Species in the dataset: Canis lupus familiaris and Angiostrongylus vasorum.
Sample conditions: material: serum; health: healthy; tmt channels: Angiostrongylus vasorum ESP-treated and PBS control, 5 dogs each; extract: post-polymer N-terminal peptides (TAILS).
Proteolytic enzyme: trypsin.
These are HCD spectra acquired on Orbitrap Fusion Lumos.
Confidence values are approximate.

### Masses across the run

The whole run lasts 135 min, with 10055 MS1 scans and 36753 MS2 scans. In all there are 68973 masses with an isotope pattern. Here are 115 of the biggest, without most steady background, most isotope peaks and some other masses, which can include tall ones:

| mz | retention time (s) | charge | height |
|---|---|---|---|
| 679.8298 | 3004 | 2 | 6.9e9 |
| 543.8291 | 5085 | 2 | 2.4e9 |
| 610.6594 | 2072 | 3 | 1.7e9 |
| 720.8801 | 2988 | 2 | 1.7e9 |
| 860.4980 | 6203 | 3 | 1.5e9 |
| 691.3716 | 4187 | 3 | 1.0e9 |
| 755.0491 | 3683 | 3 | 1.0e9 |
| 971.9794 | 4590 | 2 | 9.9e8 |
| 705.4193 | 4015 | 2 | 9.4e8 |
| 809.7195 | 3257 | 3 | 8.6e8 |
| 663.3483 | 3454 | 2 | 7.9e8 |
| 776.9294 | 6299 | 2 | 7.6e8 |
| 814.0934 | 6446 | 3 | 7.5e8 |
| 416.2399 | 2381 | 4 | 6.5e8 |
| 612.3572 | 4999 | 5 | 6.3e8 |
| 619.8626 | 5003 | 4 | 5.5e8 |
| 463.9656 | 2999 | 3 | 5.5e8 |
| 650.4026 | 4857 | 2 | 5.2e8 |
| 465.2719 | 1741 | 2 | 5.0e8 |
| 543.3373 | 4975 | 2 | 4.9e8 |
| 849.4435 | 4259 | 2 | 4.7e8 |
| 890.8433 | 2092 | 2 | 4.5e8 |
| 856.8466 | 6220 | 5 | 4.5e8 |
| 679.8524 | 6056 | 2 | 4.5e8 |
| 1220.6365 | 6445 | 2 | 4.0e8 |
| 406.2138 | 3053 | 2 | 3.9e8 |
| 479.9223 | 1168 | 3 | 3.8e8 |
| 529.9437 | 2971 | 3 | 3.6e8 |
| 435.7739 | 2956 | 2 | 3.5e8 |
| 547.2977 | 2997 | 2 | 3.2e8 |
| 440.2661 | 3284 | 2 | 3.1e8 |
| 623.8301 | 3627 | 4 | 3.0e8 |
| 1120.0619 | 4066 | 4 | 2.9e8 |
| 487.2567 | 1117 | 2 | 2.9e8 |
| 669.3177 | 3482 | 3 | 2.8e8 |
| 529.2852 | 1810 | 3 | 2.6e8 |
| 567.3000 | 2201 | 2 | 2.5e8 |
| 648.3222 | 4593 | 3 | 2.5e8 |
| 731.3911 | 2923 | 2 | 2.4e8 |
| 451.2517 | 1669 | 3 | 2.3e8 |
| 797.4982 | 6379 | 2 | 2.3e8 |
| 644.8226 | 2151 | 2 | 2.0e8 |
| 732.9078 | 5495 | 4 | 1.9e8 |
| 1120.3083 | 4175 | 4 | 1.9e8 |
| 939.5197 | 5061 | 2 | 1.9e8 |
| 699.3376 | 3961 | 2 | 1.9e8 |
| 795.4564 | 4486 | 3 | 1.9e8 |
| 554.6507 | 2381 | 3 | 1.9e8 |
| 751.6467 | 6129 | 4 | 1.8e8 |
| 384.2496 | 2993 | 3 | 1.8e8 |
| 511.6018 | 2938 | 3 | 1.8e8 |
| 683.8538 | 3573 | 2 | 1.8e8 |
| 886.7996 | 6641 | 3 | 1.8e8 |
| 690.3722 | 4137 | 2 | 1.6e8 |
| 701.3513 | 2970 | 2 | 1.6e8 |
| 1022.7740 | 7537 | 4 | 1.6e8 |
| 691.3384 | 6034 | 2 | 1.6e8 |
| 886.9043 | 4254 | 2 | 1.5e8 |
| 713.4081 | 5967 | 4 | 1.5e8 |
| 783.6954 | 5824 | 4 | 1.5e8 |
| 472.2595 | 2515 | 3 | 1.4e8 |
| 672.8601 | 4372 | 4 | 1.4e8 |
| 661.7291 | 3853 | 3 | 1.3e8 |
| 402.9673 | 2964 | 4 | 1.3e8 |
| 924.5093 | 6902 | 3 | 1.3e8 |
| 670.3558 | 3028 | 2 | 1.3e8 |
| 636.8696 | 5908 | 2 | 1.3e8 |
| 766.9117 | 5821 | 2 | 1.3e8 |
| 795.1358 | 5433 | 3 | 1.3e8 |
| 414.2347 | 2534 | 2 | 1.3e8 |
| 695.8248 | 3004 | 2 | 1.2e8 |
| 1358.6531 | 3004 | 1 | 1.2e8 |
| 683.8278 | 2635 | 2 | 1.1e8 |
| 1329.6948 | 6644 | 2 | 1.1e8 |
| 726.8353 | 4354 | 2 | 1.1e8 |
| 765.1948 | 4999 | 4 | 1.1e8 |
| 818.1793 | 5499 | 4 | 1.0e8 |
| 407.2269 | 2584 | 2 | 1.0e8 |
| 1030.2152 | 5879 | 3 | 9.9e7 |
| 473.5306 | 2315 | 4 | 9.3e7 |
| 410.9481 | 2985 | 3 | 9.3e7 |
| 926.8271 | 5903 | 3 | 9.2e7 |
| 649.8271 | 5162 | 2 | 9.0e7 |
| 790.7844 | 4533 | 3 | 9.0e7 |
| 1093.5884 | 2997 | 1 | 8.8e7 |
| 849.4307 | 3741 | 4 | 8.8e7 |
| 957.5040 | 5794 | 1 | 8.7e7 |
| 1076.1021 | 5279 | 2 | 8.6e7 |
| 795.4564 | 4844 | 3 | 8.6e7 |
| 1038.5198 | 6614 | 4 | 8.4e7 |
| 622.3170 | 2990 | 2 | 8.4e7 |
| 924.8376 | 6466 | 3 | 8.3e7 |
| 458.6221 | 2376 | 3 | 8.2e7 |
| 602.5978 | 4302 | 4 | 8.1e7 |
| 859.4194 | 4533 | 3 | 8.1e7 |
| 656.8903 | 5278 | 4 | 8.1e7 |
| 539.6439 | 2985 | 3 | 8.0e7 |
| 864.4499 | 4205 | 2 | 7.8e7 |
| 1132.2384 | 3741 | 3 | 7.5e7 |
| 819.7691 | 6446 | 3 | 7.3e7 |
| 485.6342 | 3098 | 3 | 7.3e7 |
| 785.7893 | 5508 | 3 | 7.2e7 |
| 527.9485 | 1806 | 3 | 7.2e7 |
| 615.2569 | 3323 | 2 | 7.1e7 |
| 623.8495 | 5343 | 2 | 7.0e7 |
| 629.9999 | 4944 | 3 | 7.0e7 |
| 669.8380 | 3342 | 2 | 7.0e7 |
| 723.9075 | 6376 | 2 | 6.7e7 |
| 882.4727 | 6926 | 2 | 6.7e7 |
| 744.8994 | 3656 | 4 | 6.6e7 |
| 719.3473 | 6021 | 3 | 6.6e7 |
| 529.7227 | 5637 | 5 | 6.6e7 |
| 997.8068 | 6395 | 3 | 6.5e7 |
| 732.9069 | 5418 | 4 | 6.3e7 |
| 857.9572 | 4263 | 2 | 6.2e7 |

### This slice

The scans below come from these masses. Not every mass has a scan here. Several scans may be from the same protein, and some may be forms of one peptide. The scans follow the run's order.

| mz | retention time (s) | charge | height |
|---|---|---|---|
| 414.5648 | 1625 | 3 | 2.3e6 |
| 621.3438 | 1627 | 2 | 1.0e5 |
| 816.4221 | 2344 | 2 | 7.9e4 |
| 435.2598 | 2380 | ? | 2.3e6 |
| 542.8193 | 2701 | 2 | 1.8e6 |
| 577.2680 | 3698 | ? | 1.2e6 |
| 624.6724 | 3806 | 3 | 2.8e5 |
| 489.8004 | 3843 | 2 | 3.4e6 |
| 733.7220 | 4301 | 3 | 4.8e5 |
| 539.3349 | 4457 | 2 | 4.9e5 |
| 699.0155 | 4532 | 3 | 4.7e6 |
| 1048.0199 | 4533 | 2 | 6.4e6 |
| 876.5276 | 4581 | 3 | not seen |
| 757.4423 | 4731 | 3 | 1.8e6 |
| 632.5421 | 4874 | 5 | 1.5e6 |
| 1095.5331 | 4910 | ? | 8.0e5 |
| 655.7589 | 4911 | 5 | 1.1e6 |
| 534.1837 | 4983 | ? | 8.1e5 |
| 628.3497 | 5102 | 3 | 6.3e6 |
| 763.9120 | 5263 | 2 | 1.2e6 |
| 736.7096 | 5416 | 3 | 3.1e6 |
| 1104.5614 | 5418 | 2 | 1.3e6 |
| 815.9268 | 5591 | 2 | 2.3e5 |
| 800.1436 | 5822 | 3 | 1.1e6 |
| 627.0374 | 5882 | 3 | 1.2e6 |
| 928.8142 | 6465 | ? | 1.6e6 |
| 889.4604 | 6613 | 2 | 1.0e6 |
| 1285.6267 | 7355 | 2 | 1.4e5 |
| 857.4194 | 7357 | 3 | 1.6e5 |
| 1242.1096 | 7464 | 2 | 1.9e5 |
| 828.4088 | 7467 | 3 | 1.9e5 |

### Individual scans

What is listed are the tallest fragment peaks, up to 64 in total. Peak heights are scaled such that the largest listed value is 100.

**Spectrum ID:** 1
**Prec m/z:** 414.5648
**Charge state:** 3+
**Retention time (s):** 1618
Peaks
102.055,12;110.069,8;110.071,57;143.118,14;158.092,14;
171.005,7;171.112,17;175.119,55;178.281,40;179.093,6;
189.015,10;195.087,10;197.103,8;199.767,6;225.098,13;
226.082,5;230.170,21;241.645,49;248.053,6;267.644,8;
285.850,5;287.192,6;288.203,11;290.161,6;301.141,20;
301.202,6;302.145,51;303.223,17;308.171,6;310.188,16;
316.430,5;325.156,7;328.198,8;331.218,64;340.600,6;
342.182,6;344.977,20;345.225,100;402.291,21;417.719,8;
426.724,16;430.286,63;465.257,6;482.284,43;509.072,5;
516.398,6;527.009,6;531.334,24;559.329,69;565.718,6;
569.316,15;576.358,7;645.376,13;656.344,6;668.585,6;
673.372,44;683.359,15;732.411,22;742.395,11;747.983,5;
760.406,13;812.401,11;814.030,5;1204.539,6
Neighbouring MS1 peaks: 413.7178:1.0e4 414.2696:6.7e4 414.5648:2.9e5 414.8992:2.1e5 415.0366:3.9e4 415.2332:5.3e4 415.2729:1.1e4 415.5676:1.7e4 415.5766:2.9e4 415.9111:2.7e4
Match: [+229.1629]-TVENSHGLR
Certainty: 0.99
Could also be: none
Protein: C4a anaphylatoxin (LOC481722, A0A8P0PB17, Canis lupus)
Ions assigned:
y1+	175.12
y2+	288.20
y3+	345.23
y4+	482.28
y4++	241.65
y5+	569.32
y6+	683.36
y6++	342.18
y7+	812.40
b1+	331.22
b2+	430.29
b3+	559.33
b4+	673.37
b5+	760.41
y1-NH3+	158.09
y3-NH3+	328.20
y4-NH3+	465.26
b4-NH3+	656.34
b5-H2O+	742.40
a1+	303.22
a2+	402.29
a3+	531.33
a4+	645.38
a5+	732.41
internal GL-CO	143.12
internal GL	171.11
internal HG	195.09
internal SH-CO	197.10
internal SH	225.10
internal HGL	308.17
imm. E	102.06
imm. H	110.07
tag ion	230.17

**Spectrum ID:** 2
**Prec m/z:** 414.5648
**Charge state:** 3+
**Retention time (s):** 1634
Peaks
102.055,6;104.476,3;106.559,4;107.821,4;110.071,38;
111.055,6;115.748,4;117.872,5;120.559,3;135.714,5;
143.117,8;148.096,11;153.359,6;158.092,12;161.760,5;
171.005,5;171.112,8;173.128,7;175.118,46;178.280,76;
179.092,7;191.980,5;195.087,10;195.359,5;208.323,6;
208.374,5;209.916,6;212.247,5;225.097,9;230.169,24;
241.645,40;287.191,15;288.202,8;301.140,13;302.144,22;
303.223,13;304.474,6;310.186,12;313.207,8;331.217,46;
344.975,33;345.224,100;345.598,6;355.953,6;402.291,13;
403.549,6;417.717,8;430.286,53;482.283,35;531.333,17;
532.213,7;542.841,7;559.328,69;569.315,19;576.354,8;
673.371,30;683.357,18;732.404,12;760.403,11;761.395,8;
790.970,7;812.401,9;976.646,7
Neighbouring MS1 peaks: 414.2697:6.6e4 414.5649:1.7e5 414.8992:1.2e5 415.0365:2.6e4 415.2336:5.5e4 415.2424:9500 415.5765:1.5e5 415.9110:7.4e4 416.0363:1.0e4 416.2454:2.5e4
Same precursor as scan 1 and at about the same time. Shared peaks include scan 1's y1+, y2+, y3+, y4+, y4++, y5+, y6+ and y7+.
Match: [+229.1629]-TVENSHGLR
Certainty: 0.99
Could also be: none
Protein: C4a anaphylatoxin (LOC481722, A0A8P0PB17, Canis lupus)
Ions assigned:
y1+	175.12
y2+	288.20
y3+	345.22
y4+	482.28
y4++	241.65
y5+	569.32
y6+	683.36
y7+	812.40
b1+	331.22
b2+	430.29
b3+	559.33
b4+	673.37
b5+	760.40
y1-NH3+	158.09
a1+	303.22
a2+	402.29
a3+	531.33
a5+	732.40
internal GL-CO	143.12
internal GL	171.11
internal HG	195.09
internal SH	225.10
imm. E	102.06
imm. H	110.07
tag ion	230.17

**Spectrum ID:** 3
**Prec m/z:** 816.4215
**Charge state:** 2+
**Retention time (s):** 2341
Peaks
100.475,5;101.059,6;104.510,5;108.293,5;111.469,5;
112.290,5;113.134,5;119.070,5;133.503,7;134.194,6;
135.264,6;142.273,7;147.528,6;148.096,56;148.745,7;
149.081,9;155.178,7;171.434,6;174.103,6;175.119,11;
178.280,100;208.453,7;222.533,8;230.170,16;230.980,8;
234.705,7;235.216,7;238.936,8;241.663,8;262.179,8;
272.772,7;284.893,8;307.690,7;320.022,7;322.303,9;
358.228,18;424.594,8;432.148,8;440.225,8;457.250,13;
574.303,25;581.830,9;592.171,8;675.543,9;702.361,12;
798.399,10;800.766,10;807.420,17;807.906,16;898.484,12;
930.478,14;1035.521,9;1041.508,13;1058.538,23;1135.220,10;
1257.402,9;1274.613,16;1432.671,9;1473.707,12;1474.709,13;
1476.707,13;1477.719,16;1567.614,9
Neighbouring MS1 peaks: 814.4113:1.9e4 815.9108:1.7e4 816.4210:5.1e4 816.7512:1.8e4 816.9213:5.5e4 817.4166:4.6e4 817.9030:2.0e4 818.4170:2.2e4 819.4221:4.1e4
Match: [+229.1629]-QTDQPVYNPGQR
Certainty: 0.99
Could also be: none
Protein: C4a anaphylatoxin (LOC481722, A0A8P0PB17, Canis lupus)
Ions assigned:
y1+	175.12
y4+	457.25
y8+	930.48
y9+	1058.54
y11+	1274.61
b1+	358.23
b3+	574.30
b4+	702.36
b6+	898.48
y4-NH3+	440.23
y9-NH3+	1041.51
prec-H2O++	807.42
prec-NH3++	807.91
tag ion	230.17

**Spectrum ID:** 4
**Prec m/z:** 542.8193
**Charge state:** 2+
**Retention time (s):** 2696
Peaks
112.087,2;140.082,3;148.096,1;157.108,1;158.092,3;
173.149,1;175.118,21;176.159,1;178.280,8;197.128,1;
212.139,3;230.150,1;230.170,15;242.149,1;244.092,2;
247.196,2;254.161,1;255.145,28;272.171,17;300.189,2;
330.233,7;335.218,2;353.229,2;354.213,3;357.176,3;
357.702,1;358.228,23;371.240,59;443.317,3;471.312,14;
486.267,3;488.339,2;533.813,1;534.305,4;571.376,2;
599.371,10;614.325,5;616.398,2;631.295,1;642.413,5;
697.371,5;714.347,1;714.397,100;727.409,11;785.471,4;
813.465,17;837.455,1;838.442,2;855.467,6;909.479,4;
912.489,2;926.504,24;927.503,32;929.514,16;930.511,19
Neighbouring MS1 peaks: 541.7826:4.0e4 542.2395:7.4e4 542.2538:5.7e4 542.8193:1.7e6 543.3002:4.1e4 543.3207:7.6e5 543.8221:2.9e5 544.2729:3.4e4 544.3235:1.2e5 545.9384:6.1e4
Match: [+229.1629]-QLQDVPR
Certainty: 0.99
Could also be: none
Protein: C4a anaphylatoxin (LOC481722, A0A8P0PB17, Canis lupus)
Ions assigned:
y1+	175.12
y2+	272.17
y3+	371.24
y4+	486.27
y5+	614.33
y6+	727.41
b1+	358.23
b2+	471.31
b3+	599.37
b4+	714.40
b5+	813.47
y1-H2O+	157.11
y1-NH3+	158.09
y2-H2O+	254.16
y2-NH3+	255.15
y3-H2O+	353.23
y3-NH3+	354.21
b4-NH3+	697.37
a1+	330.23
a2+	443.32
a3+	571.38
a5+	785.47
prec-H2O++	533.81
prec-NH3++	534.31
internal VP	197.13
internal LQ	242.15
internal QD	244.09
internal LQD	357.18
imm. R-NH3	112.09
tag ion	230.17

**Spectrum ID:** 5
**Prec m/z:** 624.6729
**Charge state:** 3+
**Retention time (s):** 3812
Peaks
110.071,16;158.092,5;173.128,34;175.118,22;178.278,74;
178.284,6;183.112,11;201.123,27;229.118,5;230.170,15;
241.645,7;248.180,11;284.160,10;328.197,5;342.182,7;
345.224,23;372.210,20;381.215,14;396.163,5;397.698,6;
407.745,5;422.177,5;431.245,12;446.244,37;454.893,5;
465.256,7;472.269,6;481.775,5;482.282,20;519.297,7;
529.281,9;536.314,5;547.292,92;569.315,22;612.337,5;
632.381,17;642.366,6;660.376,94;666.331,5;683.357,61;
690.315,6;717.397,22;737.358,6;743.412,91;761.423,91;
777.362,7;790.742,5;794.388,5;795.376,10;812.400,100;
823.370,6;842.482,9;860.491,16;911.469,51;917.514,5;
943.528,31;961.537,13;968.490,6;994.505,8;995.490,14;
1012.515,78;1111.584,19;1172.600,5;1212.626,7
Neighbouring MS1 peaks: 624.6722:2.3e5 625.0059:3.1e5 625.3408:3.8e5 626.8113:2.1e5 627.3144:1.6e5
Relative to scan 1, the neutral mass is about 630.32 Da heavier. Shared peaks include scan 1's y1+, y3+, y4+, y4++, y5+, y6+, y6++ and y7+. Shifted by that mass: that scan's b1+ to 961.54 (b7+ here).
Match: [+229.1629]-TDTLTVTVENSHGLR
Certainty: 0.99
Could also be: none
Protein: C4a anaphylatoxin (LOC481722, A0A8P0PB17, Canis lupus)
Ions assigned:
y1+	175.12
y3+	345.22
y4+	482.28
y4++	241.65
y5+	569.32
y6+	683.36
y6++	342.18
y7+	812.40
y8+	911.47
y9+	1012.52
y10+	1111.58
y11+	1212.63
b2+	446.24
b3+	547.29
b4+	660.38
b5+	761.42
b6+	860.49
b7+	961.54
y1-NH3+	158.09
y3-NH3+	328.20
y4-NH3+	465.26
y6-NH3+	666.33
y7-H2O+	794.39
y7-NH3+	795.38
y7-H2O++	397.70
y9-H2O+	994.51
y9-NH3+	995.49
b3-H2O+	529.28
b4-H2O+	642.37
b5-H2O+	743.41
b6-H2O+	842.48
b7-H2O+	943.53
a3+	519.30
a4+	632.38
internal TV-CO	173.13
internal TV-H2O	183.11
internal TV	201.12
internal VE	229.12
internal NSHG	396.16
imm. H	110.07
tag ion	230.17

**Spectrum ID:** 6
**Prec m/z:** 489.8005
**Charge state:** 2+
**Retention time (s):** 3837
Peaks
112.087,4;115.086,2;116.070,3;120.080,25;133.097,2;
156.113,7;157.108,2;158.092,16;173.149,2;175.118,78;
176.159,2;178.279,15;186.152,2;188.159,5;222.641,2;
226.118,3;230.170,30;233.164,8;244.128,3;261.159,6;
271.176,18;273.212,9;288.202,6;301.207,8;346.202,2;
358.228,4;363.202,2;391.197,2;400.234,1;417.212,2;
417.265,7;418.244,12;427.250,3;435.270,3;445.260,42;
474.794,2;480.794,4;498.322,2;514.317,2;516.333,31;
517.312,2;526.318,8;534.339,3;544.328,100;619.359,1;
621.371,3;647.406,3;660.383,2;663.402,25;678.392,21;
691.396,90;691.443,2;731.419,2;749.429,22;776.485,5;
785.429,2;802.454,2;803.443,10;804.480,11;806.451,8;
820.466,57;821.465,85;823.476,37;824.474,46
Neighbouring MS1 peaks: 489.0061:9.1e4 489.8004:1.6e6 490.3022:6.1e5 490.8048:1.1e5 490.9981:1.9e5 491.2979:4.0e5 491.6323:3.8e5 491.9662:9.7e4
Match: [+229.1629]-AGSVFLR
Certainty: 0.99
Could also be: none
Protein: C4a anaphylatoxin (LOC481722, A0A8P0PB17, Canis lupus)
Ions assigned:
y1+	175.12
y2+	288.20
y3+	435.27
y4+	534.34
y5+	621.37
y6+	678.39
b1+	301.21
b2+	358.23
b3+	445.26
b4+	544.33
b5+	691.40
b6+	804.48
y1-H2O+	157.11
y1-NH3+	158.09
y2-NH3+	271.18
y3-NH3+	418.24
y4-NH3+	517.31
y6-H2O+	660.38
b3-H2O+	427.25
b4-H2O+	526.32
a1+	273.21
a3+	417.27
a4+	516.33
a5+	663.40
a6+	776.49
prec-H2O++	480.79
internal GSV-H2O	226.12
internal FL-CO	233.16
internal GSV	244.13
internal FL	261.16
internal GSVF	391.20
imm. R-NH3	112.09
imm. F	120.08
tag ion	230.17

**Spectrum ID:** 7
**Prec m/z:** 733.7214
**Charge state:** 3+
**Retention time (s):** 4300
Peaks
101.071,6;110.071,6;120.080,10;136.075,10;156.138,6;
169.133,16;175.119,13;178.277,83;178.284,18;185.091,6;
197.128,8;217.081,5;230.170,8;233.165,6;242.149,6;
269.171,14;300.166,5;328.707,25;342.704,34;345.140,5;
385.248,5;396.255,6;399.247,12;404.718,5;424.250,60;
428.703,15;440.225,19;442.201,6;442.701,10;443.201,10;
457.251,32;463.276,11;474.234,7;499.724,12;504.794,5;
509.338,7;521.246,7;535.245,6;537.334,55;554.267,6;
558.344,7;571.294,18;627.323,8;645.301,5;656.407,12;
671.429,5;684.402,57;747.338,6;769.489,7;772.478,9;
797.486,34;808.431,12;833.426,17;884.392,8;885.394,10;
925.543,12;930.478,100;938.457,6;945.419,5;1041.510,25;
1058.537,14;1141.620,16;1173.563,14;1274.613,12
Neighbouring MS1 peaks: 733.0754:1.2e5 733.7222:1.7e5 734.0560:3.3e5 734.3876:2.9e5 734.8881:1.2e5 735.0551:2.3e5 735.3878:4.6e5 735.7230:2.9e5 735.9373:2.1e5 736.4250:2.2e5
Compared with scan 3, this peptide measures about 567.31 Da heavier. The peaks in common include scan 3's y1+, y4+, y8+, y9+ and y11+. Shifted by that mass: that scan's b1+ to 925.54 (b6+ here), b3+ to 1141.62 (b8+ here).
Match: [+229.1629]-GHLFLQTDQPVYNPGQR
Certainty: 0.99
Could also be: none
Protein: C4a anaphylatoxin (LOC481722, A0A8P0PB17, Canis lupus)
Ions assigned:
y1+	175.12
y4+	457.25
y5+	571.29
y7+	833.43
y8+	930.48
y9+	1058.54
y10+	1173.56
y11+	1274.61
b2+	424.25
b3+	537.33
b3++	269.17
b4+	684.40
b4++	342.70
b5+	797.49
b5++	399.25
b6+	925.54
b6++	463.28
b8+	1141.62
y4-NH3+	440.23
y5-NH3+	554.27
y9-NH3+	1041.51
b7-H2O++	504.79
a2+	396.26
a3+	509.34
a4+	656.41
a5+	769.49
internal PV-CO	169.13
internal PV	197.13
internal TD	217.08
internal LQ	242.15
internal QTD	345.14
internal PVYN	474.23
imm. Q	101.07
imm. H	110.07
imm. F	120.08
imm. Y	136.08
tag ion	230.17

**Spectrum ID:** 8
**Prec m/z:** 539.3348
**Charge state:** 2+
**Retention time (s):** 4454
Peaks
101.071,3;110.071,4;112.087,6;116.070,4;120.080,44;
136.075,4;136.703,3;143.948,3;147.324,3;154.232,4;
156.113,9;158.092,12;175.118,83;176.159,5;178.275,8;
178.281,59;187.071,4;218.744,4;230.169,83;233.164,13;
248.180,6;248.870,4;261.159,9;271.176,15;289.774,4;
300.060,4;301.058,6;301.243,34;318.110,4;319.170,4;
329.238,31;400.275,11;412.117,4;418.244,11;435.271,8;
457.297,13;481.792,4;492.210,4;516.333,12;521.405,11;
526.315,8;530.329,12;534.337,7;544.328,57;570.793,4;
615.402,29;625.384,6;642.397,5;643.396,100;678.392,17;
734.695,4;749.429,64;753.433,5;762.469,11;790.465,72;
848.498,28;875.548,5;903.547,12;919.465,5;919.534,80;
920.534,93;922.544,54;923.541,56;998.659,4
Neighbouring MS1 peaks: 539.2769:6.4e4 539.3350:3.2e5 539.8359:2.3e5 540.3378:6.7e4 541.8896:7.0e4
Relative to scan 6, the neutral mass is about 99.07 Da heavier. Shared peaks include that scan's y1+, y3+, y4+ and y6+. Shifted by that mass: that scan's b1+ to 400.28 (b2+ here), b2+ to 457.30 (b3+ here), b3+ to 544.33 (b4+ here), b4+ to 643.40 (b5+ here), b5+ to 790.47 (b6+ here).
Match: [+229.1629]-VAGSVFLR
Certainty: 0.99
Could also be: none
Protein: C4a anaphylatoxin (LOC481722, A0A8P0PB17, Canis lupus)
Ions assigned:
y1+	175.12
y3+	435.27
y4+	534.34
y6+	678.39
y7+	749.43
b1+	329.24
b2+	400.28
b3+	457.30
b4+	544.33
b5+	643.40
b6+	790.47
b7+	903.55
y1-NH3+	158.09
y2-NH3+	271.18
y3-NH3+	418.24
b4-H2O+	526.32
b5-H2O+	625.38
a1+	301.24
a4+	516.33
a5+	615.40
a6+	762.47
a7+	875.55
prec-H2O++	530.33
internal FL-CO	233.16
internal FL	261.16
imm. R-NH3	112.09
imm. F	120.08
tag ion	230.17

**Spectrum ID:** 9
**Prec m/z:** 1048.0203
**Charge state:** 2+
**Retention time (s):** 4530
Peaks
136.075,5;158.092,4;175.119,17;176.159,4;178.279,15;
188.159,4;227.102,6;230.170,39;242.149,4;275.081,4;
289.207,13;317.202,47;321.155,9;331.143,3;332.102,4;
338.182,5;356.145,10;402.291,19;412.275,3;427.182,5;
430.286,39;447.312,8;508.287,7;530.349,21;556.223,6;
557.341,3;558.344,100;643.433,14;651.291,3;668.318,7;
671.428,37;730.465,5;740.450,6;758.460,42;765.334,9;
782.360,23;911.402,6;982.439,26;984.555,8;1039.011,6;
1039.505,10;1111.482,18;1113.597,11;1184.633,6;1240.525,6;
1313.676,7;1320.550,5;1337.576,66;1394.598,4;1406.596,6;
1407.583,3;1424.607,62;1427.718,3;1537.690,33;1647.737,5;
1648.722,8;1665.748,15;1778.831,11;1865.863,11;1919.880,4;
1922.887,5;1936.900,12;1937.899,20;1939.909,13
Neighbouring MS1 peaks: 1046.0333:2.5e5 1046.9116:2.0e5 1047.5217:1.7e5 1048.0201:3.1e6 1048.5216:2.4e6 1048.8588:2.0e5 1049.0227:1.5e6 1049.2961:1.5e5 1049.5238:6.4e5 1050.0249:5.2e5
Match: [+229.1629]-SLQISPEEAENC[+57.0215]GLYR
Certainty: 0.99
Could also be: none
Protein: C4a anaphylatoxin (LOC481722, A0A8P0PB17, Canis lupus)
Ions assigned:
y1+	175.12
y2+	338.18
y4+	508.29
y5+	668.32
y6+	782.36
y7+	911.40
y8+	982.44
y9+	1111.48
y10+	1240.53
y11+	1337.58
y12+	1424.61
y13+	1537.69
y14+	1665.75
y15+	1778.83
b1+	317.20
b2+	430.29
b3+	558.34
b4+	671.43
b5+	758.46
b7+	984.56
b8+	1113.60
b9+	1184.63
b10+	1313.68
b11+	1427.72
y1-NH3+	158.09
y2-NH3+	321.16
y5-NH3+	651.29
y6-NH3+	765.33
y11-NH3+	1320.55
y12-H2O+	1406.60
y12-NH3+	1407.58
y14-H2O+	1647.74
y14-NH3+	1648.72
b2-H2O+	412.28
b5-H2O+	740.45
a1+	289.21
a2+	402.29
a3+	530.35
a4+	643.43
a5+	730.47
prec-H2O++	1039.01
prec-NH3++	1039.51
internal PE	227.10
internal LQ	242.15
internal NC[+57.0215]	275.08
internal C[+57.0215]GL	331.14
internal NC[+57.0215]G	332.10
internal PEE	356.15
internal PEEA	427.18
internal PEEAE	556.22
imm. Y	136.08
tag ion	230.17

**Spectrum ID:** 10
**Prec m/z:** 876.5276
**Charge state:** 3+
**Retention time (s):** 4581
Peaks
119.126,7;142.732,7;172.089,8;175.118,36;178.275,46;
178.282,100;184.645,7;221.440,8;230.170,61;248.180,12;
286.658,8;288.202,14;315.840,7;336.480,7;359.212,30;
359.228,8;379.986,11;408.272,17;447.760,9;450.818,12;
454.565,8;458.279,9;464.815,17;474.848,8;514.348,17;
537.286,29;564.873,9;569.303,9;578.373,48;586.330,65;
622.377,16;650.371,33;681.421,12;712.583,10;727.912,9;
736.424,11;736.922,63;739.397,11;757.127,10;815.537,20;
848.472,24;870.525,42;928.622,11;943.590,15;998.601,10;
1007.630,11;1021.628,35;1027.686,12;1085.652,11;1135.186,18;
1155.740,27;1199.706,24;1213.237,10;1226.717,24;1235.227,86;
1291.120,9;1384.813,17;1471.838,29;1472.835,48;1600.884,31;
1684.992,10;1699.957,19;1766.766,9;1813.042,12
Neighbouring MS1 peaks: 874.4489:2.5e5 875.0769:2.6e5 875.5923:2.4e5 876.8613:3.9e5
Match: [+229.1629]-EVK[+229.1629]LVESGGDLVK[+229.1629]PGGSLR
Certainty: 0.50
Could also be: [+229.1629]-EVK[+229.1629]LVESGGDLVK[+229.1629]PGGSIR, probability 0.50
Protein: Ig heavy chain V region MOO (P01785, Canis lupus)
Ions assigned, taking the likeliest candidate:
y1+	175.12
y2+	288.20
y6+	586.33
y7+	943.59
y9+	1155.74
y9++	578.37
y12+	1384.81
y13+	1471.84
y13++	736.42
y14+	1600.88
y15+	1699.96
y16+	1813.04
y17++	1085.65
y18++	1135.19
y18+++	757.13
b1+	359.21
b2+	458.28
b3+	815.54
b3++	408.27
b4+	928.62
b4++	464.82
b5+	1027.69
b5++	514.35
b10+	1472.84
b10++	736.92
b12+	1684.99
b13++	1021.63
y6-NH3+	569.30
b10-H2O++	727.91
prec-H2O+++	870.53
tag ion	230.17

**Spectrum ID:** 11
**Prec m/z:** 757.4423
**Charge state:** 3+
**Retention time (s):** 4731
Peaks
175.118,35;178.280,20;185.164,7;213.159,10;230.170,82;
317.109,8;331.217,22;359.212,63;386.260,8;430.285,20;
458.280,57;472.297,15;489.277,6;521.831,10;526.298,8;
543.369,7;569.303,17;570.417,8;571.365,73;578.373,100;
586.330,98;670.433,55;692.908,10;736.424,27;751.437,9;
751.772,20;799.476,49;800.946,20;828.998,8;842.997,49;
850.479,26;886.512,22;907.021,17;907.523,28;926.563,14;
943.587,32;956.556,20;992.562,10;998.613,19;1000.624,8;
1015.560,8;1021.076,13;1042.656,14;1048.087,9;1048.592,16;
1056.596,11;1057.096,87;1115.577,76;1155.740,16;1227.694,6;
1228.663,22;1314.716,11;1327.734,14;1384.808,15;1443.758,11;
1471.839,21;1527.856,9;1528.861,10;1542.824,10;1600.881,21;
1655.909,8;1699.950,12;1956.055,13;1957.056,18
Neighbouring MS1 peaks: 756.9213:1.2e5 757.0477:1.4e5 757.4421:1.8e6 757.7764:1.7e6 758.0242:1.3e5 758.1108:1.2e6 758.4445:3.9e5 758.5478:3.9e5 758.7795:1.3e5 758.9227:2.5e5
Match: [+229.1629]-K[+100.0160]LVESGGDLVK[+229.1629]PGGSLR
Certainty: 0.45
Could also be: [+229.1629]-K[+100.0160]LVESGGDLVK[+229.1629]PGGSIR, probability 0.45
Protein: Ig heavy chain V region MOO (P01785, Canis lupus)
Ions assigned, taking the likeliest candidate:
y1+	175.12
y5+	489.28
y6+	586.33
y7+	943.59
y7++	472.30
y8+	1042.66
y8++	521.83
y9+	1155.74
y9++	578.37
y12+	1384.81
y12++	692.91
y13+	1471.84
y13++	736.42
y14+	1600.88
y14++	800.95
y15+	1699.95
y15++	850.48
y16++	907.02
b1+	458.28
b2+	571.37
b3+	670.43
b4+	799.48
b5+	886.51
b8+	1115.58
b9+	1228.66
b10+	1327.73
b11++	843.00
y6-NH3+	569.30
y7-NH3+	926.56
a1+	430.29
a2+	543.37
prec-H2O+++	751.44
prec-NH3+++	751.77
internal LV-CO	185.16
internal LV	213.16
internal SGGD	317.11
internal LVK[+229.1629]	570.42
tag ion	230.17
y16++ 13C	907.52

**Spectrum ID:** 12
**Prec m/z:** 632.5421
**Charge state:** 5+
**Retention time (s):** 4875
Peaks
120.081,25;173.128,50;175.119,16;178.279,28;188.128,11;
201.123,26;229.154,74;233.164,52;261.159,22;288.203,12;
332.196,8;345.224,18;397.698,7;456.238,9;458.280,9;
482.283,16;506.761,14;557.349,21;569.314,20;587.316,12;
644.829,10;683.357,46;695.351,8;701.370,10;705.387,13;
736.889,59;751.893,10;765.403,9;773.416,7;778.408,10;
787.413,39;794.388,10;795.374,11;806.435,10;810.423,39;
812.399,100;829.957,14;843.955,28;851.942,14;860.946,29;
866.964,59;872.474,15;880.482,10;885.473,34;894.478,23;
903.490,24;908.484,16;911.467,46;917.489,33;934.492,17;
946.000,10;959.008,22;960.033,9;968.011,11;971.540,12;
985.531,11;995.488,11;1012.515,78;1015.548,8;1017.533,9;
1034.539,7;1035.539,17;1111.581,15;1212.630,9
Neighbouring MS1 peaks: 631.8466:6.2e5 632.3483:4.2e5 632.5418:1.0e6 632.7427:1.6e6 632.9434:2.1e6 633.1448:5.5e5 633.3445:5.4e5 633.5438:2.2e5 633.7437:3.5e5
Relative to scan 5, the neutral mass is about 1286.68 Da heavier. Recurring here: that scan's y4+, y5+, y6+, y7+, y8+, y9+, y10+ and y11+.
Match: IFALDQK[+229.1629]MRPSTDTLTVTVENSHGLR
Certainty: 0.99
Could also be: none
Protein: C4a anaphylatoxin (LOC481722, A0A8P0PB17, Canis lupus)
Ions assigned:
y1+	175.12
y2+	288.20
y3+	345.22
y4+	482.28
y5+	569.31
y6+	683.36
y7+	812.40
y8+	911.47
y8++	456.24
y9+	1012.52
y9++	506.76
y10+	1111.58
y11+	1212.63
b2+	261.16
b3+	332.20
b13++	866.96
b14++	917.49
y7-H2O+	794.39
y7-NH3+	795.37
y7-H2O++	397.70
y9-NH3+	995.49
b14-H2O++	908.48
b16-H2O++	1015.55
a2+	233.16
internal TV-CO	173.13
internal TV	201.12
imm. F	120.08

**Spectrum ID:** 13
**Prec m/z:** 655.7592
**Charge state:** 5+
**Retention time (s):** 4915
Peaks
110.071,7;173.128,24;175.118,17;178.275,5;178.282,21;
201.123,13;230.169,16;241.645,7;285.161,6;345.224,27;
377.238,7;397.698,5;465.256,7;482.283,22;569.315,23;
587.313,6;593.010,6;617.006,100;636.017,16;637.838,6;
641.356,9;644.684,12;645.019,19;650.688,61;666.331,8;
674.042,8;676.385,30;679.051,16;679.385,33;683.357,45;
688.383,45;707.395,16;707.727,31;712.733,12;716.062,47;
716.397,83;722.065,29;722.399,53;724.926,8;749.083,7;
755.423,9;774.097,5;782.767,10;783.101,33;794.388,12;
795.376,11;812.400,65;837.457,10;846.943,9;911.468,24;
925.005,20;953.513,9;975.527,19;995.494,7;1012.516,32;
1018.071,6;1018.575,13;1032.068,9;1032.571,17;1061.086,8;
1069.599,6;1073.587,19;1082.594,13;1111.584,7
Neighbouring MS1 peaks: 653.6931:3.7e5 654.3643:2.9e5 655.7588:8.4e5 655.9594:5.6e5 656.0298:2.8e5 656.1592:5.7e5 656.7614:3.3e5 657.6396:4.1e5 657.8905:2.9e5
Relative to scan 12, this peptide measures about 116.09 Da heavier. Recurring here: that scan's y3+, y4+, y5+, y6+, y7+, y8+, y9+ and y10+. Shifted by that mass, divided by the ion's charge: scan 12's b2+ to 377.24 (b1+ here), b13++ to 925.01 (b12++ here), b14++ to 975.53 (b13++ here).
Match: [+229.1629]-FALDQK[+229.1629]MRPSTDTLTVTVENSHGLR
Certainty: 0.99
Could also be: none
Protein: C4a anaphylatoxin (LOC481722, A0A8P0PB17, Canis lupus)
Ions assigned:
y1+	175.12
y3+	345.22
y4+	482.28
y4++	241.65
y5+	569.32
y5++	285.16
y6+	683.36
y7+	812.40
y8+	911.47
y9+	1012.52
y10+	1111.58
b1+	377.24
b4+	676.39
b8++	724.93
b12++	925.01
b12+++	617.01
b13++	975.53
b13+++	650.69
b14++	1032.07
b14+++	688.38
b15++	1082.59
b15+++	722.07
y4-NH3+	465.26
y6-NH3+	666.33
y7-H2O+	794.39
y7-NH3+	795.38
y7-H2O++	397.70
y9-NH3+	995.49
b15-H2O++	1073.59
internal TV-CO	173.13
internal TV	201.12
imm. H	110.07
tag ion	230.17
b15+++ 13C	722.40
b14++ 13C	1032.57

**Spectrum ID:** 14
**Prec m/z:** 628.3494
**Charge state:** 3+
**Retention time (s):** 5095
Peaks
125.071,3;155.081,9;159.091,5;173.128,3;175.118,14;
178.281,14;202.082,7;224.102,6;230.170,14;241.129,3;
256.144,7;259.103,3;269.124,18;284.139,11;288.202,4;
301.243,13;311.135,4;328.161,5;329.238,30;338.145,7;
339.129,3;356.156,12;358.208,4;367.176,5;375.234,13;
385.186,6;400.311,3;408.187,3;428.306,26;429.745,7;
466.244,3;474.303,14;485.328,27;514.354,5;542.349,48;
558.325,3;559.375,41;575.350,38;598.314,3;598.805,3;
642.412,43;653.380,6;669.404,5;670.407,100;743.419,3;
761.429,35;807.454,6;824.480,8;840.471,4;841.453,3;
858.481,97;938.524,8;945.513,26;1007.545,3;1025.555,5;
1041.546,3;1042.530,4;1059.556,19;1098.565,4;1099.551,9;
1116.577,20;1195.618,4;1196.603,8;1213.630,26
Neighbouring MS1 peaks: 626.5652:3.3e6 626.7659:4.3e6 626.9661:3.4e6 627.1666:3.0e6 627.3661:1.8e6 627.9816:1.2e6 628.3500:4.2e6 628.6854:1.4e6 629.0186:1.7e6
Match: [+229.1629]-VVGGQPGNSPWTVSLR
Certainty: 0.99
Could also be: none
Protein: Hepatocyte growth factor-like protein (MST1, A0A8C0T252, Canis lupus)
Ions assigned:
y1+	175.12
y2+	288.20
y3+	375.23
y4+	474.30
y5+	575.35
y6+	761.43
y7+	858.48
y7++	429.75
y8+	945.51
y9+	1059.56
y10+	1116.58
y11+	1213.63
b1+	329.24
b2+	428.31
b3+	485.33
b4+	542.35
b5+	670.41
b7+	824.48
b8+	938.52
b9+	1025.56
y3-NH3+	358.21
y5-NH3+	558.33
y6-H2O+	743.42
y7-H2O+	840.47
y7-NH3+	841.45
y9-H2O+	1041.55
y9-NH3+	1042.53
y10-H2O+	1098.57
y10-NH3+	1099.55
y11-H2O+	1195.62
y11-NH3+	1196.60
y11-H2O++	598.31
y11-NH3++	598.81
b5-NH3+	653.38
b7-NH3+	807.45
b9-H2O+	1007.55
a1+	301.24
a2+	400.31
a4+	514.35
a5+	642.41
internal PG	155.08
internal NS	202.08
internal PW-CO	256.14
internal GNS	259.10
internal PGN	269.12
internal PW	284.14
internal PGNS	356.16
internal PWT-H2O	367.18
internal PWT	385.19
imm. W	159.09
tag ion	230.17

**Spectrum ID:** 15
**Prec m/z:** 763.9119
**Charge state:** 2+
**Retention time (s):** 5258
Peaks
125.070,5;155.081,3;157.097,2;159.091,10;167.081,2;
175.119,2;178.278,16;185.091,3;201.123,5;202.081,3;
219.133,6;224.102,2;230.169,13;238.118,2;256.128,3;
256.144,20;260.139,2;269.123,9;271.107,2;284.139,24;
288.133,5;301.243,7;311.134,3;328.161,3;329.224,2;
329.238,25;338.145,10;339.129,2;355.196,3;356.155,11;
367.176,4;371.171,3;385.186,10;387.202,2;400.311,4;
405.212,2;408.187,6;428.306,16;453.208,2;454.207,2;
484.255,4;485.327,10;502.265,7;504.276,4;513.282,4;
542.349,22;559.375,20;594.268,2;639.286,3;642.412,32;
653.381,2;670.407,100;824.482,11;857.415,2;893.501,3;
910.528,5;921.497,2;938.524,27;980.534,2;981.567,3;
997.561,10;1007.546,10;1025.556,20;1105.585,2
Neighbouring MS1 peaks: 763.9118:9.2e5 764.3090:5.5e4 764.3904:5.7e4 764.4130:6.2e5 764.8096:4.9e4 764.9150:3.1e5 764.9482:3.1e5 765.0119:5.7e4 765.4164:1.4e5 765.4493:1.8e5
Against scan 14, the neutral mass is about 356.22 Da lighter. The peaks in common include scan 14's b1+, b2+, b3+, b4+, b5+, b7+, b8+ and b9+. Moved by the same mass: that scan's y5+ to 219.13 (y2+ here), y6+ to 405.21 (y3+ here), y7+ to 502.27 (y4+ here), y11+ to 857.42 (y8+ here).
Match: [+229.1629]-VVGGQPGNSPWTV
Certainty: 0.99
Could also be: none
Protein: Hepatocyte growth factor-like protein (MST1, A0A8C0T252, Canis lupus)
Ions assigned:
y2+	219.13
y3+	405.21
y4+	502.27
y8+	857.42
b1+	329.24
b2+	428.31
b3+	485.33
b4+	542.35
b5+	670.41
b7+	824.48
b8+	938.52
b9+	1025.56
y2-H2O+	201.12
y3-H2O+	387.20
y4-H2O+	484.26
b5-NH3+	653.38
b8-NH3+	921.50
b9-H2O+	1007.55
b10-NH3+	1105.59
a1+	301.24
a2+	400.31
a5+	642.41
a8+	910.53
a9+	997.56
internal PG	155.08
internal VG	157.10
internal SP-H2O	167.08
internal SP	185.09
internal NS	202.08
internal PW-CO	256.14
internal WT-CO	260.14
internal PGN	269.12
internal PW	284.14
internal WT	288.13
internal PGNS	356.16
internal PWT-H2O	367.18
internal SPW	371.17
internal PWT	385.19
internal PGNSP	453.21
internal PGNSPW	639.29
imm. W	159.09
tag ion	230.17

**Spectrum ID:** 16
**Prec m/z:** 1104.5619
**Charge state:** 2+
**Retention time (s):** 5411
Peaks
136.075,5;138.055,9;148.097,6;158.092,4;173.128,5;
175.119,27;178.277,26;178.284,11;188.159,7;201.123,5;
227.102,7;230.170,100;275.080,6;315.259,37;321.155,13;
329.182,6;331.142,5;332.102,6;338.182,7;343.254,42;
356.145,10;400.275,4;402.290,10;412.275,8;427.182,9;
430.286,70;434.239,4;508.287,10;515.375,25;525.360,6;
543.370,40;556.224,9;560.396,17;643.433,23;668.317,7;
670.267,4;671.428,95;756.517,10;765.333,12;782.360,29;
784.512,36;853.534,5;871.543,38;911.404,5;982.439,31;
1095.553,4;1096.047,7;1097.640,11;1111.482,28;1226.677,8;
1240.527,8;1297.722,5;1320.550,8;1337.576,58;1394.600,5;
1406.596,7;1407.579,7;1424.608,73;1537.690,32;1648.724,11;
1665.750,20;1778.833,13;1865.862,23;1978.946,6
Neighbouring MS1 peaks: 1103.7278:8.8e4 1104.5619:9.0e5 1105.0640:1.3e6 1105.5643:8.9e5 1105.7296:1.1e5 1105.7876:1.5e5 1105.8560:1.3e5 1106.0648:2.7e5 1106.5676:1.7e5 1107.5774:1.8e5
Compared with scan 9, this peptide measures about 113.08 Da heavier. Recurring here: that scan's y8+, y9+, y10+, y11+, y12+, y13+, y14+ and y15+. Moved by the same mass: scan 9's b1+ to 430.29 (b2+ here), b2+ to 543.37 (b3+ here), b3+ to 671.43 (b4+ here), b4+ to 784.51 (b5+ here), b5+ to 871.54 (b6+ here).
Match: [+229.1629]-LSLQISPEEAENC[+57.0215]GLYR
Certainty: 0.99
Could also be: none
Protein: C4a anaphylatoxin (LOC481722, A0A8P0PB17, Canis lupus)
Ions assigned:
y1+	175.12
y2+	338.18
y4+	508.29
y5+	668.32
y6+	782.36
y7+	911.40
y8+	982.44
y9+	1111.48
y10+	1240.53
y11+	1337.58
y12+	1424.61
y13+	1537.69
y14+	1665.75
y15+	1778.83
y16+	1865.86
b1+	343.25
b2+	430.29
b3+	543.37
b4+	671.43
b5+	784.51
b6+	871.54
b8+	1097.64
b9+	1226.68
b10+	1297.72
y1-NH3+	158.09
y2-NH3+	321.16
y3-NH3+	434.24
y6-NH3+	765.33
y11-NH3+	1320.55
y12-H2O+	1406.60
y12-NH3+	1407.58
y14-NH3+	1648.72
b2-H2O+	412.28
b3-H2O+	525.36
b6-H2O+	853.53
a1+	315.26
a2+	402.29
a3+	515.38
a4+	643.43
a5+	756.52
prec-H2O++	1095.55
prec-NH3++	1096.05
internal SL-CO	173.13
internal SL	201.12
internal PE	227.10
internal NC[+57.0215]	275.08
internal SLQ	329.18
internal C[+57.0215]GL	331.14
internal NC[+57.0215]G	332.10
internal PEE	356.15
internal PEEA	427.18
internal PEEAE	556.22
internal PEEAEN	670.27
imm. Y	136.08
tag ion	230.17

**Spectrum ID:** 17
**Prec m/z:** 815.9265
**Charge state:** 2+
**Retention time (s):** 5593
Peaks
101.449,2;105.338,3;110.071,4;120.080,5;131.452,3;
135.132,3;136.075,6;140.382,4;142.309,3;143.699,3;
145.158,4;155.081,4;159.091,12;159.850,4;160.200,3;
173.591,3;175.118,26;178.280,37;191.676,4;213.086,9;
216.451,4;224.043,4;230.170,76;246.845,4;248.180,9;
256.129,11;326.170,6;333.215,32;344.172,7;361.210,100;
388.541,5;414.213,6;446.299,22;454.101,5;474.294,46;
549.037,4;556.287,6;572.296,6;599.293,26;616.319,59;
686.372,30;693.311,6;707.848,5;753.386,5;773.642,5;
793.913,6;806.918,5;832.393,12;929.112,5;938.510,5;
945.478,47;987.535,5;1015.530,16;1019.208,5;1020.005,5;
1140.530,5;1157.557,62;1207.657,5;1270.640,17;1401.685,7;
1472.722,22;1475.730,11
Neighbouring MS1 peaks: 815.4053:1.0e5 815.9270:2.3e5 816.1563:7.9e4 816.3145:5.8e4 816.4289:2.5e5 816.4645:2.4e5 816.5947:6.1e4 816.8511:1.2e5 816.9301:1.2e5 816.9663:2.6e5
Match: [+229.1629]-MIPDISEPGTWR
Certainty: 0.99
Could also be: none
Protein: C4a anaphylatoxin (LOC481722, A0A8P0PB17, Canis lupus)
Ions assigned:
y1+	175.12
y5+	616.32
y7+	832.39
y8+	945.48
y10+	1157.56
b1+	361.21
b2+	474.29
b4+	686.37
b7+	1015.53
y2-NH3+	344.17
y5-NH3+	599.29
y10-NH3+	1140.53
a1+	333.22
a2+	446.30
a7+	987.54
prec-H2O++	806.92
internal PG	155.08
internal PD	213.09
internal PGT	256.13
internal IPD	326.17
imm. W	159.09
tag ion	230.17

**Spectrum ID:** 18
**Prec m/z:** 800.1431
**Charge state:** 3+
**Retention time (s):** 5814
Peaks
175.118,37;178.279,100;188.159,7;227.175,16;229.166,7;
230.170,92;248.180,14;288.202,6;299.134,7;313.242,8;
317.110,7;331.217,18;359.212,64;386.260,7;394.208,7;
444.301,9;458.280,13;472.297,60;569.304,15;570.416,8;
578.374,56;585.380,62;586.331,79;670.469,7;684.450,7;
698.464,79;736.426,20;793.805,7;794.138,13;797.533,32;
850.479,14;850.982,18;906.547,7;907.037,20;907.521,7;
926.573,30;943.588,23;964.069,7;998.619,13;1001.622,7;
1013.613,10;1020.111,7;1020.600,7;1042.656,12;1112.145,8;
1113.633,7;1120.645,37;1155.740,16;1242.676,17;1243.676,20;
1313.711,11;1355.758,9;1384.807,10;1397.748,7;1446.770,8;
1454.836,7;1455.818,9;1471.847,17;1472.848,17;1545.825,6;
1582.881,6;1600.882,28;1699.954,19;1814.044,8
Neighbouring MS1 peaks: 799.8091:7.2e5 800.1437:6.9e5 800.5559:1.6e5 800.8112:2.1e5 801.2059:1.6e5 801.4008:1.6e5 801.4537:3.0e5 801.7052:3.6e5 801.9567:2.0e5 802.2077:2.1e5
Match: EVK[+229.1629]LVESGGDLVK[+229.1629]PGGSLR
Certainty: 0.50
Could also be: EVK[+229.1629]LVESGGDLVK[+229.1629]PGGSIR, probability 0.50
Protein: Ig heavy chain V region MOO (P01785, Canis lupus)
Ions assigned, taking the likeliest candidate:
y1+	175.12
y2+	288.20
y6+	586.33
y7+	943.59
y7++	472.30
y8+	1042.66
y9+	1155.74
y9++	578.37
y12+	1384.81
y13+	1471.85
y13++	736.43
y14+	1600.88
y15+	1699.95
y15++	850.48
b10+	1243.68
b12+	1455.82
b13++	907.04
y6-NH3+	569.30
y14-H2O+	1582.88
prec-H2O+++	794.14
internal PGGS	299.13
internal SGGD	317.11
internal VK[+229.1629]L	570.42
tag ion	230.17
y15++ 13C	850.98
y13+ 13C	1472.85

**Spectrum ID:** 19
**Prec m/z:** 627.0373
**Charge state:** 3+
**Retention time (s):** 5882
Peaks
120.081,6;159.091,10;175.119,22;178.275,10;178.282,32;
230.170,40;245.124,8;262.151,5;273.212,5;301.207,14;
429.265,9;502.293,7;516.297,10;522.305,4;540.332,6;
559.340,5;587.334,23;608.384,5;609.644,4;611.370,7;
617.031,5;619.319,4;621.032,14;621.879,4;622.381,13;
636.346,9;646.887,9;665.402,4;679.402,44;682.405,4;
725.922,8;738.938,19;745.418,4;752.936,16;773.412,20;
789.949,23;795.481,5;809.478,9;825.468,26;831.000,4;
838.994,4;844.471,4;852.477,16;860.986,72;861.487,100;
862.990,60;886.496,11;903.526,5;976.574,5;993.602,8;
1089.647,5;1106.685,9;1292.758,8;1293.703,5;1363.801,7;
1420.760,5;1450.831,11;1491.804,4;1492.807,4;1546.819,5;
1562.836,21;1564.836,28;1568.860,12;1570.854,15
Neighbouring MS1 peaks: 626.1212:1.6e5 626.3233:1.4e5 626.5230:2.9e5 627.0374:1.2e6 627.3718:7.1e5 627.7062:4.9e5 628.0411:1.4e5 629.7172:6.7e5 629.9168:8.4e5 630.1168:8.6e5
Match: [+229.1629]-AQSAWLK[+229.1629]NFLSR
Certainty: 0.99
Could also be: none
Protein: C4a anaphylatoxin (LOC481722, A0A8P0PB17, Canis lupus)
Ions assigned:
y1+	175.12
y2+	262.15
y4+	522.31
y5+	636.35
y6+	993.60
y7+	1106.69
y8+	1292.76
y8++	646.89
y9+	1363.80
y9++	682.41
y10+	1450.83
y10++	725.92
y11++	789.95
b1+	301.21
b2+	429.27
b3+	516.30
b4+	587.33
b5+	773.41
b6+	886.50
b7++	622.38
b8++	679.40
b9++	752.94
b10++	809.48
y2-NH3+	245.12
y5-NH3+	619.32
y6-NH3+	976.57
a1+	273.21
a4+	559.34
a5+	745.42
prec-H2O+++	621.03
imm. F	120.08
imm. W	159.09
tag ion	230.17

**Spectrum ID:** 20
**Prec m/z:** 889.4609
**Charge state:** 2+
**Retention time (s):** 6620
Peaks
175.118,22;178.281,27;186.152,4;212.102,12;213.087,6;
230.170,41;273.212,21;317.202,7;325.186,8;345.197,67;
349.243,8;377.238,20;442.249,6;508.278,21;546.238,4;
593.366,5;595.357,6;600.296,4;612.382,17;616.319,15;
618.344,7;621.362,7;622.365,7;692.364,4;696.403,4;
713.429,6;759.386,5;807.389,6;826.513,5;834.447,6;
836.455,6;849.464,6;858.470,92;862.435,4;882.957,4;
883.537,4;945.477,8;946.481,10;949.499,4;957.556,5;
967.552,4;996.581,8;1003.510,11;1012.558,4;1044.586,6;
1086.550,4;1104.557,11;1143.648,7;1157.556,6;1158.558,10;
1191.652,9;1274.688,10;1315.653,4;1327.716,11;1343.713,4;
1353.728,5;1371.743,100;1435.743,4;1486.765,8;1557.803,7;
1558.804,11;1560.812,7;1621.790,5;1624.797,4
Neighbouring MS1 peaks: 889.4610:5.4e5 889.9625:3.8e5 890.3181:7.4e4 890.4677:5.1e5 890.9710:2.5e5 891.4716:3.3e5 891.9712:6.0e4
Relative to scan 17, this peptide measures about 147.07 Da heavier. Shared peaks include scan 17's y1+, y5+, y8+ and y10+. Moved by the same mass: that scan's b1+ to 508.28 (b2+ here), b2+ to 621.36 (b3+ here).
Match: [+229.1629]-FMIPDISEPGTWR
Certainty: 0.75
Could also be: none
Protein: C4a anaphylatoxin (LOC481722, A0A8P0PB17, Canis lupus), if the peptide is right
Ions assigned:
y1+	175.12
y5+	616.32
y8+	945.48
y10+	1157.56
b1+	377.24
b2+	508.28
b3+	621.36
a1+	349.24
a3+	593.37
tag ion	230.17
y8+ 13C	946.48

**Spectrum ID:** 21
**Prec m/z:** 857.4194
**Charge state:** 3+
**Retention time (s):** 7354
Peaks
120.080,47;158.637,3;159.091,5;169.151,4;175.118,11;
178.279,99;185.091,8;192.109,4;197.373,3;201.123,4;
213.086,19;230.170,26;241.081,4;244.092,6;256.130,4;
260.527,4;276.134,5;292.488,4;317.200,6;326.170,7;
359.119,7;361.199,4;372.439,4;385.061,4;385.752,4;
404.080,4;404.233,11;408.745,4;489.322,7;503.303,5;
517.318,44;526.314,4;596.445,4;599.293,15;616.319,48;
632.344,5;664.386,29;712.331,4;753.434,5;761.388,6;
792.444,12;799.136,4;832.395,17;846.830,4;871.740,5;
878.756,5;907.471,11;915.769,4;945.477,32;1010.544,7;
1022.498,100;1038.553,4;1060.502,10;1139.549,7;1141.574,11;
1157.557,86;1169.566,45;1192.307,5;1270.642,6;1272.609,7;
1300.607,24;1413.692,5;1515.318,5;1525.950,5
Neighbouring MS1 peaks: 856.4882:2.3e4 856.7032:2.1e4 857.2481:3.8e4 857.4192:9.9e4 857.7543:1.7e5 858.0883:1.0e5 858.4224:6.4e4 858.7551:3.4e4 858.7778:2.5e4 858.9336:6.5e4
Compared with scan 17, the neutral mass is about 939.40 Da heavier. Shared peaks include scan 17's y1+, y5+, y7+, y8+ and y10+. Shifted by that mass: scan 17's b1+ to 1300.61 (b9+ here), b2+ to 1413.69 (b10+ here).
Match: [+229.1629]-SSIFQDDFMIPDISEPGTWR
Certainty: 0.99
Could also be: none
Protein: C4a anaphylatoxin (LOC481722, A0A8P0PB17, Canis lupus)
Ions assigned:
y1+	175.12
y2+	361.20
y5+	616.32
y7+	832.40
y8+	945.48
y9+	1060.50
y10+	1157.56
y11+	1270.64
b1+	317.20
b2+	404.23
b3+	517.32
b4+	664.39
b5+	792.44
b6+	907.47
b7+	1022.50
b8+	1169.57
b9+	1300.61
b10+	1413.69
y5-NH3+	599.29
y10-H2O+	1139.55
a3+	489.32
a8+	1141.57
a9+	1272.61
internal PD-CO	185.09
internal SI	201.12
internal PD	213.09
internal QD	244.09
internal PGT	256.13
internal FQ	276.13
internal IPD	326.17
internal QDD	359.12
imm. F	120.08
imm. W	159.09
tag ion	230.17

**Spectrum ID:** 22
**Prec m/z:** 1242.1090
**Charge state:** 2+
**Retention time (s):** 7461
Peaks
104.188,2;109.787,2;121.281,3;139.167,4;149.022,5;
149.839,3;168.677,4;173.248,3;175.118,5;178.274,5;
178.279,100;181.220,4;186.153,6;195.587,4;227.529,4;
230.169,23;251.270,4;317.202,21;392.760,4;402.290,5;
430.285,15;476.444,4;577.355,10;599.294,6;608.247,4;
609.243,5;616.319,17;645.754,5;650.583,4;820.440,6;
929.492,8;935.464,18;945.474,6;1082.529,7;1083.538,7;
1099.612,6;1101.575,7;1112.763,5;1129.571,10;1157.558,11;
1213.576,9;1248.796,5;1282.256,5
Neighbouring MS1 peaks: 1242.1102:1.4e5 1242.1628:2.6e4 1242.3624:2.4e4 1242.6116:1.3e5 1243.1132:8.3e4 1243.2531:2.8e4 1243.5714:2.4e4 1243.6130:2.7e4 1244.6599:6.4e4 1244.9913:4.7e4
Compared with scan 21, the neutral mass is about 87.03 Da lighter. Shared peaks include that scan's b1+, y1+, y5+, y8+ and y10+. Moved by the same mass: that scan's b3+ to 430.29 (b2+ here), b4+ to 577.36 (b3+ here), b6+ to 820.44 (b5+ here), b7+ to 935.46 (b6+ here), b8+ to 1082.53 (b7+ here).
Match: [+229.1629]-SIFQDDFMIPDISEPGTWR
Certainty: 0.99
Could also be: none
Protein: C4a anaphylatoxin (LOC481722, A0A8P0PB17, Canis lupus)
Ions assigned:
y1+	175.12
y5+	616.32
y8+	945.47
y10+	1157.56
b1+	317.20
b2+	430.29
b3+	577.36
b5+	820.44
b6+	935.46
b7+	1082.53
b8+	1213.58
y5-NH3+	599.29
a2+	402.29
tag ion	230.17
b7+ 13C	1083.54

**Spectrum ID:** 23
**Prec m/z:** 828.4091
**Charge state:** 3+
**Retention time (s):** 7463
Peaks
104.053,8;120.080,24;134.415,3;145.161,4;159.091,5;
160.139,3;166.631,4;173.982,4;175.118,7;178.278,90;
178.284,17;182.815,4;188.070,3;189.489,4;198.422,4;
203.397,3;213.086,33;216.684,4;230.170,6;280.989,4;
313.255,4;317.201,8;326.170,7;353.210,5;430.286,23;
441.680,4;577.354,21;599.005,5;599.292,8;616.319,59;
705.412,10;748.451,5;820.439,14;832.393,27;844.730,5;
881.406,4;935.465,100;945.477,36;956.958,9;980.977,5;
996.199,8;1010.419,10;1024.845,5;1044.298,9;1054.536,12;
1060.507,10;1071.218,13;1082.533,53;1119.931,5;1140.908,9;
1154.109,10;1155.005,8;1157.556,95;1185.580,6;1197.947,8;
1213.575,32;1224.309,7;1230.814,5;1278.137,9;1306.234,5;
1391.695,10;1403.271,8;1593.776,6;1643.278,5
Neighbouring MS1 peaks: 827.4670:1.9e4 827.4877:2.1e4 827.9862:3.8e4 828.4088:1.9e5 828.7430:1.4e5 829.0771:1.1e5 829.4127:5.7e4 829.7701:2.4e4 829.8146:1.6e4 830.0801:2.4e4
Same neutral mass as scan 22, at another charge and at about the same time. The peaks in common include that scan's b5+, b6+, b7+, b8+, y1+, y5+, y8+ and y10+.
Match: [+229.1629]-SIFQDDFMIPDISEPGTWR
Certainty: 0.99
Could also be: none
Protein: C4a anaphylatoxin (LOC481722, A0A8P0PB17, Canis lupus)
Ions assigned:
y1+	175.12
y5+	616.32
y7+	832.39
y8+	945.48
y9+	1060.51
y10+	1157.56
b1+	317.20
b2+	430.29
b3+	577.35
b4+	705.41
b5+	820.44
b6+	935.47
b7+	1082.53
b8+	1213.58
y5-NH3+	599.29
a7+	1054.54
a8+	1185.58
internal PD	213.09
internal IPD	326.17
imm. M	104.05
imm. F	120.08
imm. W	159.09
tag ion	230.17

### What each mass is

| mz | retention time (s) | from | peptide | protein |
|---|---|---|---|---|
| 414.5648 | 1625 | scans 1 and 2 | [+229.1629]-TVENSHGLR | C4a anaphylatoxin (A0A8P0PB17) |
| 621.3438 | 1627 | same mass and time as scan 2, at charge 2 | [+229.1629]-TVENSHGLR | C4a anaphylatoxin (A0A8P0PB17) |
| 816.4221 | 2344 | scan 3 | [+229.1629]-QTDQPVYNPGQR | C4a anaphylatoxin (A0A8P0PB17) |
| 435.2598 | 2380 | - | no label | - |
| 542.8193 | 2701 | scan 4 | [+229.1629]-QLQDVPR | C4a anaphylatoxin (A0A8P0PB17) |
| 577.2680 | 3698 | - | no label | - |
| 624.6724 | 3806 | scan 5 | [+229.1629]-TDTLTVTVENSHGLR | C4a anaphylatoxin (A0A8P0PB17) |
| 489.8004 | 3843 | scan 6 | [+229.1629]-AGSVFLR | C4a anaphylatoxin (A0A8P0PB17) |
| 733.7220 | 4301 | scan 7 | [+229.1629]-GHLFLQTDQPVYNPGQR | C4a anaphylatoxin (A0A8P0PB17) |
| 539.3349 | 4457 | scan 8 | [+229.1629]-VAGSVFLR | C4a anaphylatoxin (A0A8P0PB17) |
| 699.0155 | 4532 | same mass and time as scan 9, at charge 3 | [+229.1629]-SLQISPEEAENC[+57.0215]GLYR | C4a anaphylatoxin (A0A8P0PB17) |
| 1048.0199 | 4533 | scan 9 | [+229.1629]-SLQISPEEAENC[+57.0215]GLYR | C4a anaphylatoxin (A0A8P0PB17) |
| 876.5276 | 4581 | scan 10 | [+229.1629]-EVK[+229.1629]LVESGGDLVK[+229.1629]PGGSLR (I or L uncertain) | Ig heavy chain V region MOO (P01785) |
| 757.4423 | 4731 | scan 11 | [+229.1629]-K[+100.0160]LVESGGDLVK[+229.1629]PGGSLR (I or L uncertain) | Ig heavy chain V region MOO (P01785) |
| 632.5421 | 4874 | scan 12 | IFALDQK[+229.1629]MRPSTDTLTVTVENSHGLR | C4a anaphylatoxin (A0A8P0PB17) |
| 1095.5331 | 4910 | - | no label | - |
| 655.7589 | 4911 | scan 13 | [+229.1629]-FALDQK[+229.1629]MRPSTDTLTVTVENSHGLR | C4a anaphylatoxin (A0A8P0PB17) |
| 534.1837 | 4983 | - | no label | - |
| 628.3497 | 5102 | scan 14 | [+229.1629]-VVGGQPGNSPWTVSLR | MST1 |
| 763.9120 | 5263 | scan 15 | [+229.1629]-VVGGQPGNSPWTV | MST1 |
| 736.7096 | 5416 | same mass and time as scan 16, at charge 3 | [+229.1629]-LSLQISPEEAENC[+57.0215]GLYR | C4a anaphylatoxin (A0A8P0PB17) |
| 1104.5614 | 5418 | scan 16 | [+229.1629]-LSLQISPEEAENC[+57.0215]GLYR | C4a anaphylatoxin (A0A8P0PB17) |
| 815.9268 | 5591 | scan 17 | [+229.1629]-MIPDISEPGTWR | C4a anaphylatoxin (A0A8P0PB17) |
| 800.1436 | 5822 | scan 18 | EVK[+229.1629]LVESGGDLVK[+229.1629]PGGSLR (I or L uncertain) | Ig heavy chain V region MOO (P01785) |
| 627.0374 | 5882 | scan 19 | [+229.1629]-AQSAWLK[+229.1629]NFLSR | C4a anaphylatoxin (A0A8P0PB17) |
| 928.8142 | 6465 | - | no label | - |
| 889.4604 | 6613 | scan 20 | [+229.1629]-FMIPDISEPGTWR (uncertain) | C4a anaphylatoxin (A0A8P0PB17), if the peptide is right |
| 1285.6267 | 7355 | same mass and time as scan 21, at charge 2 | [+229.1629]-SSIFQDDFMIPDISEPGTWR | C4a anaphylatoxin (A0A8P0PB17) |
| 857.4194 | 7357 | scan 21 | [+229.1629]-SSIFQDDFMIPDISEPGTWR | C4a anaphylatoxin (A0A8P0PB17) |
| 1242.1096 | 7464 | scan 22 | [+229.1629]-SIFQDDFMIPDISEPGTWR | C4a anaphylatoxin (A0A8P0PB17) |
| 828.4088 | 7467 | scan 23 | [+229.1629]-SIFQDDFMIPDISEPGTWR | C4a anaphylatoxin (A0A8P0PB17) |

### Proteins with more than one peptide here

- Scans 1, 2, 3, 4, 5, 6, 7, 8, 9, 12, 13, 16, 17, 19, 21, 22 and 23: 15 peptides of C4a anaphylatoxin (LOC481722, A0A8P0PB17, Canis lupus). These scans cover residues 195-201, 205-212, 238-254, 265-276, 292-308, 313-338 and 347-366 of its 1898 residues. Scan 20 may belong here too.
- Scans 10, 11 and 18: 2 peptides of Ig heavy chain V region MOO (P01785, Canis lupus). These scans cover residues 1-19 of its 117 residues.
- Scans 14 and 15: 2 peptides of Hepatocyte growth factor-like protein (MST1, A0A8C0T252, Canis lupus). These scans cover residues 498-513 of its 725 residues.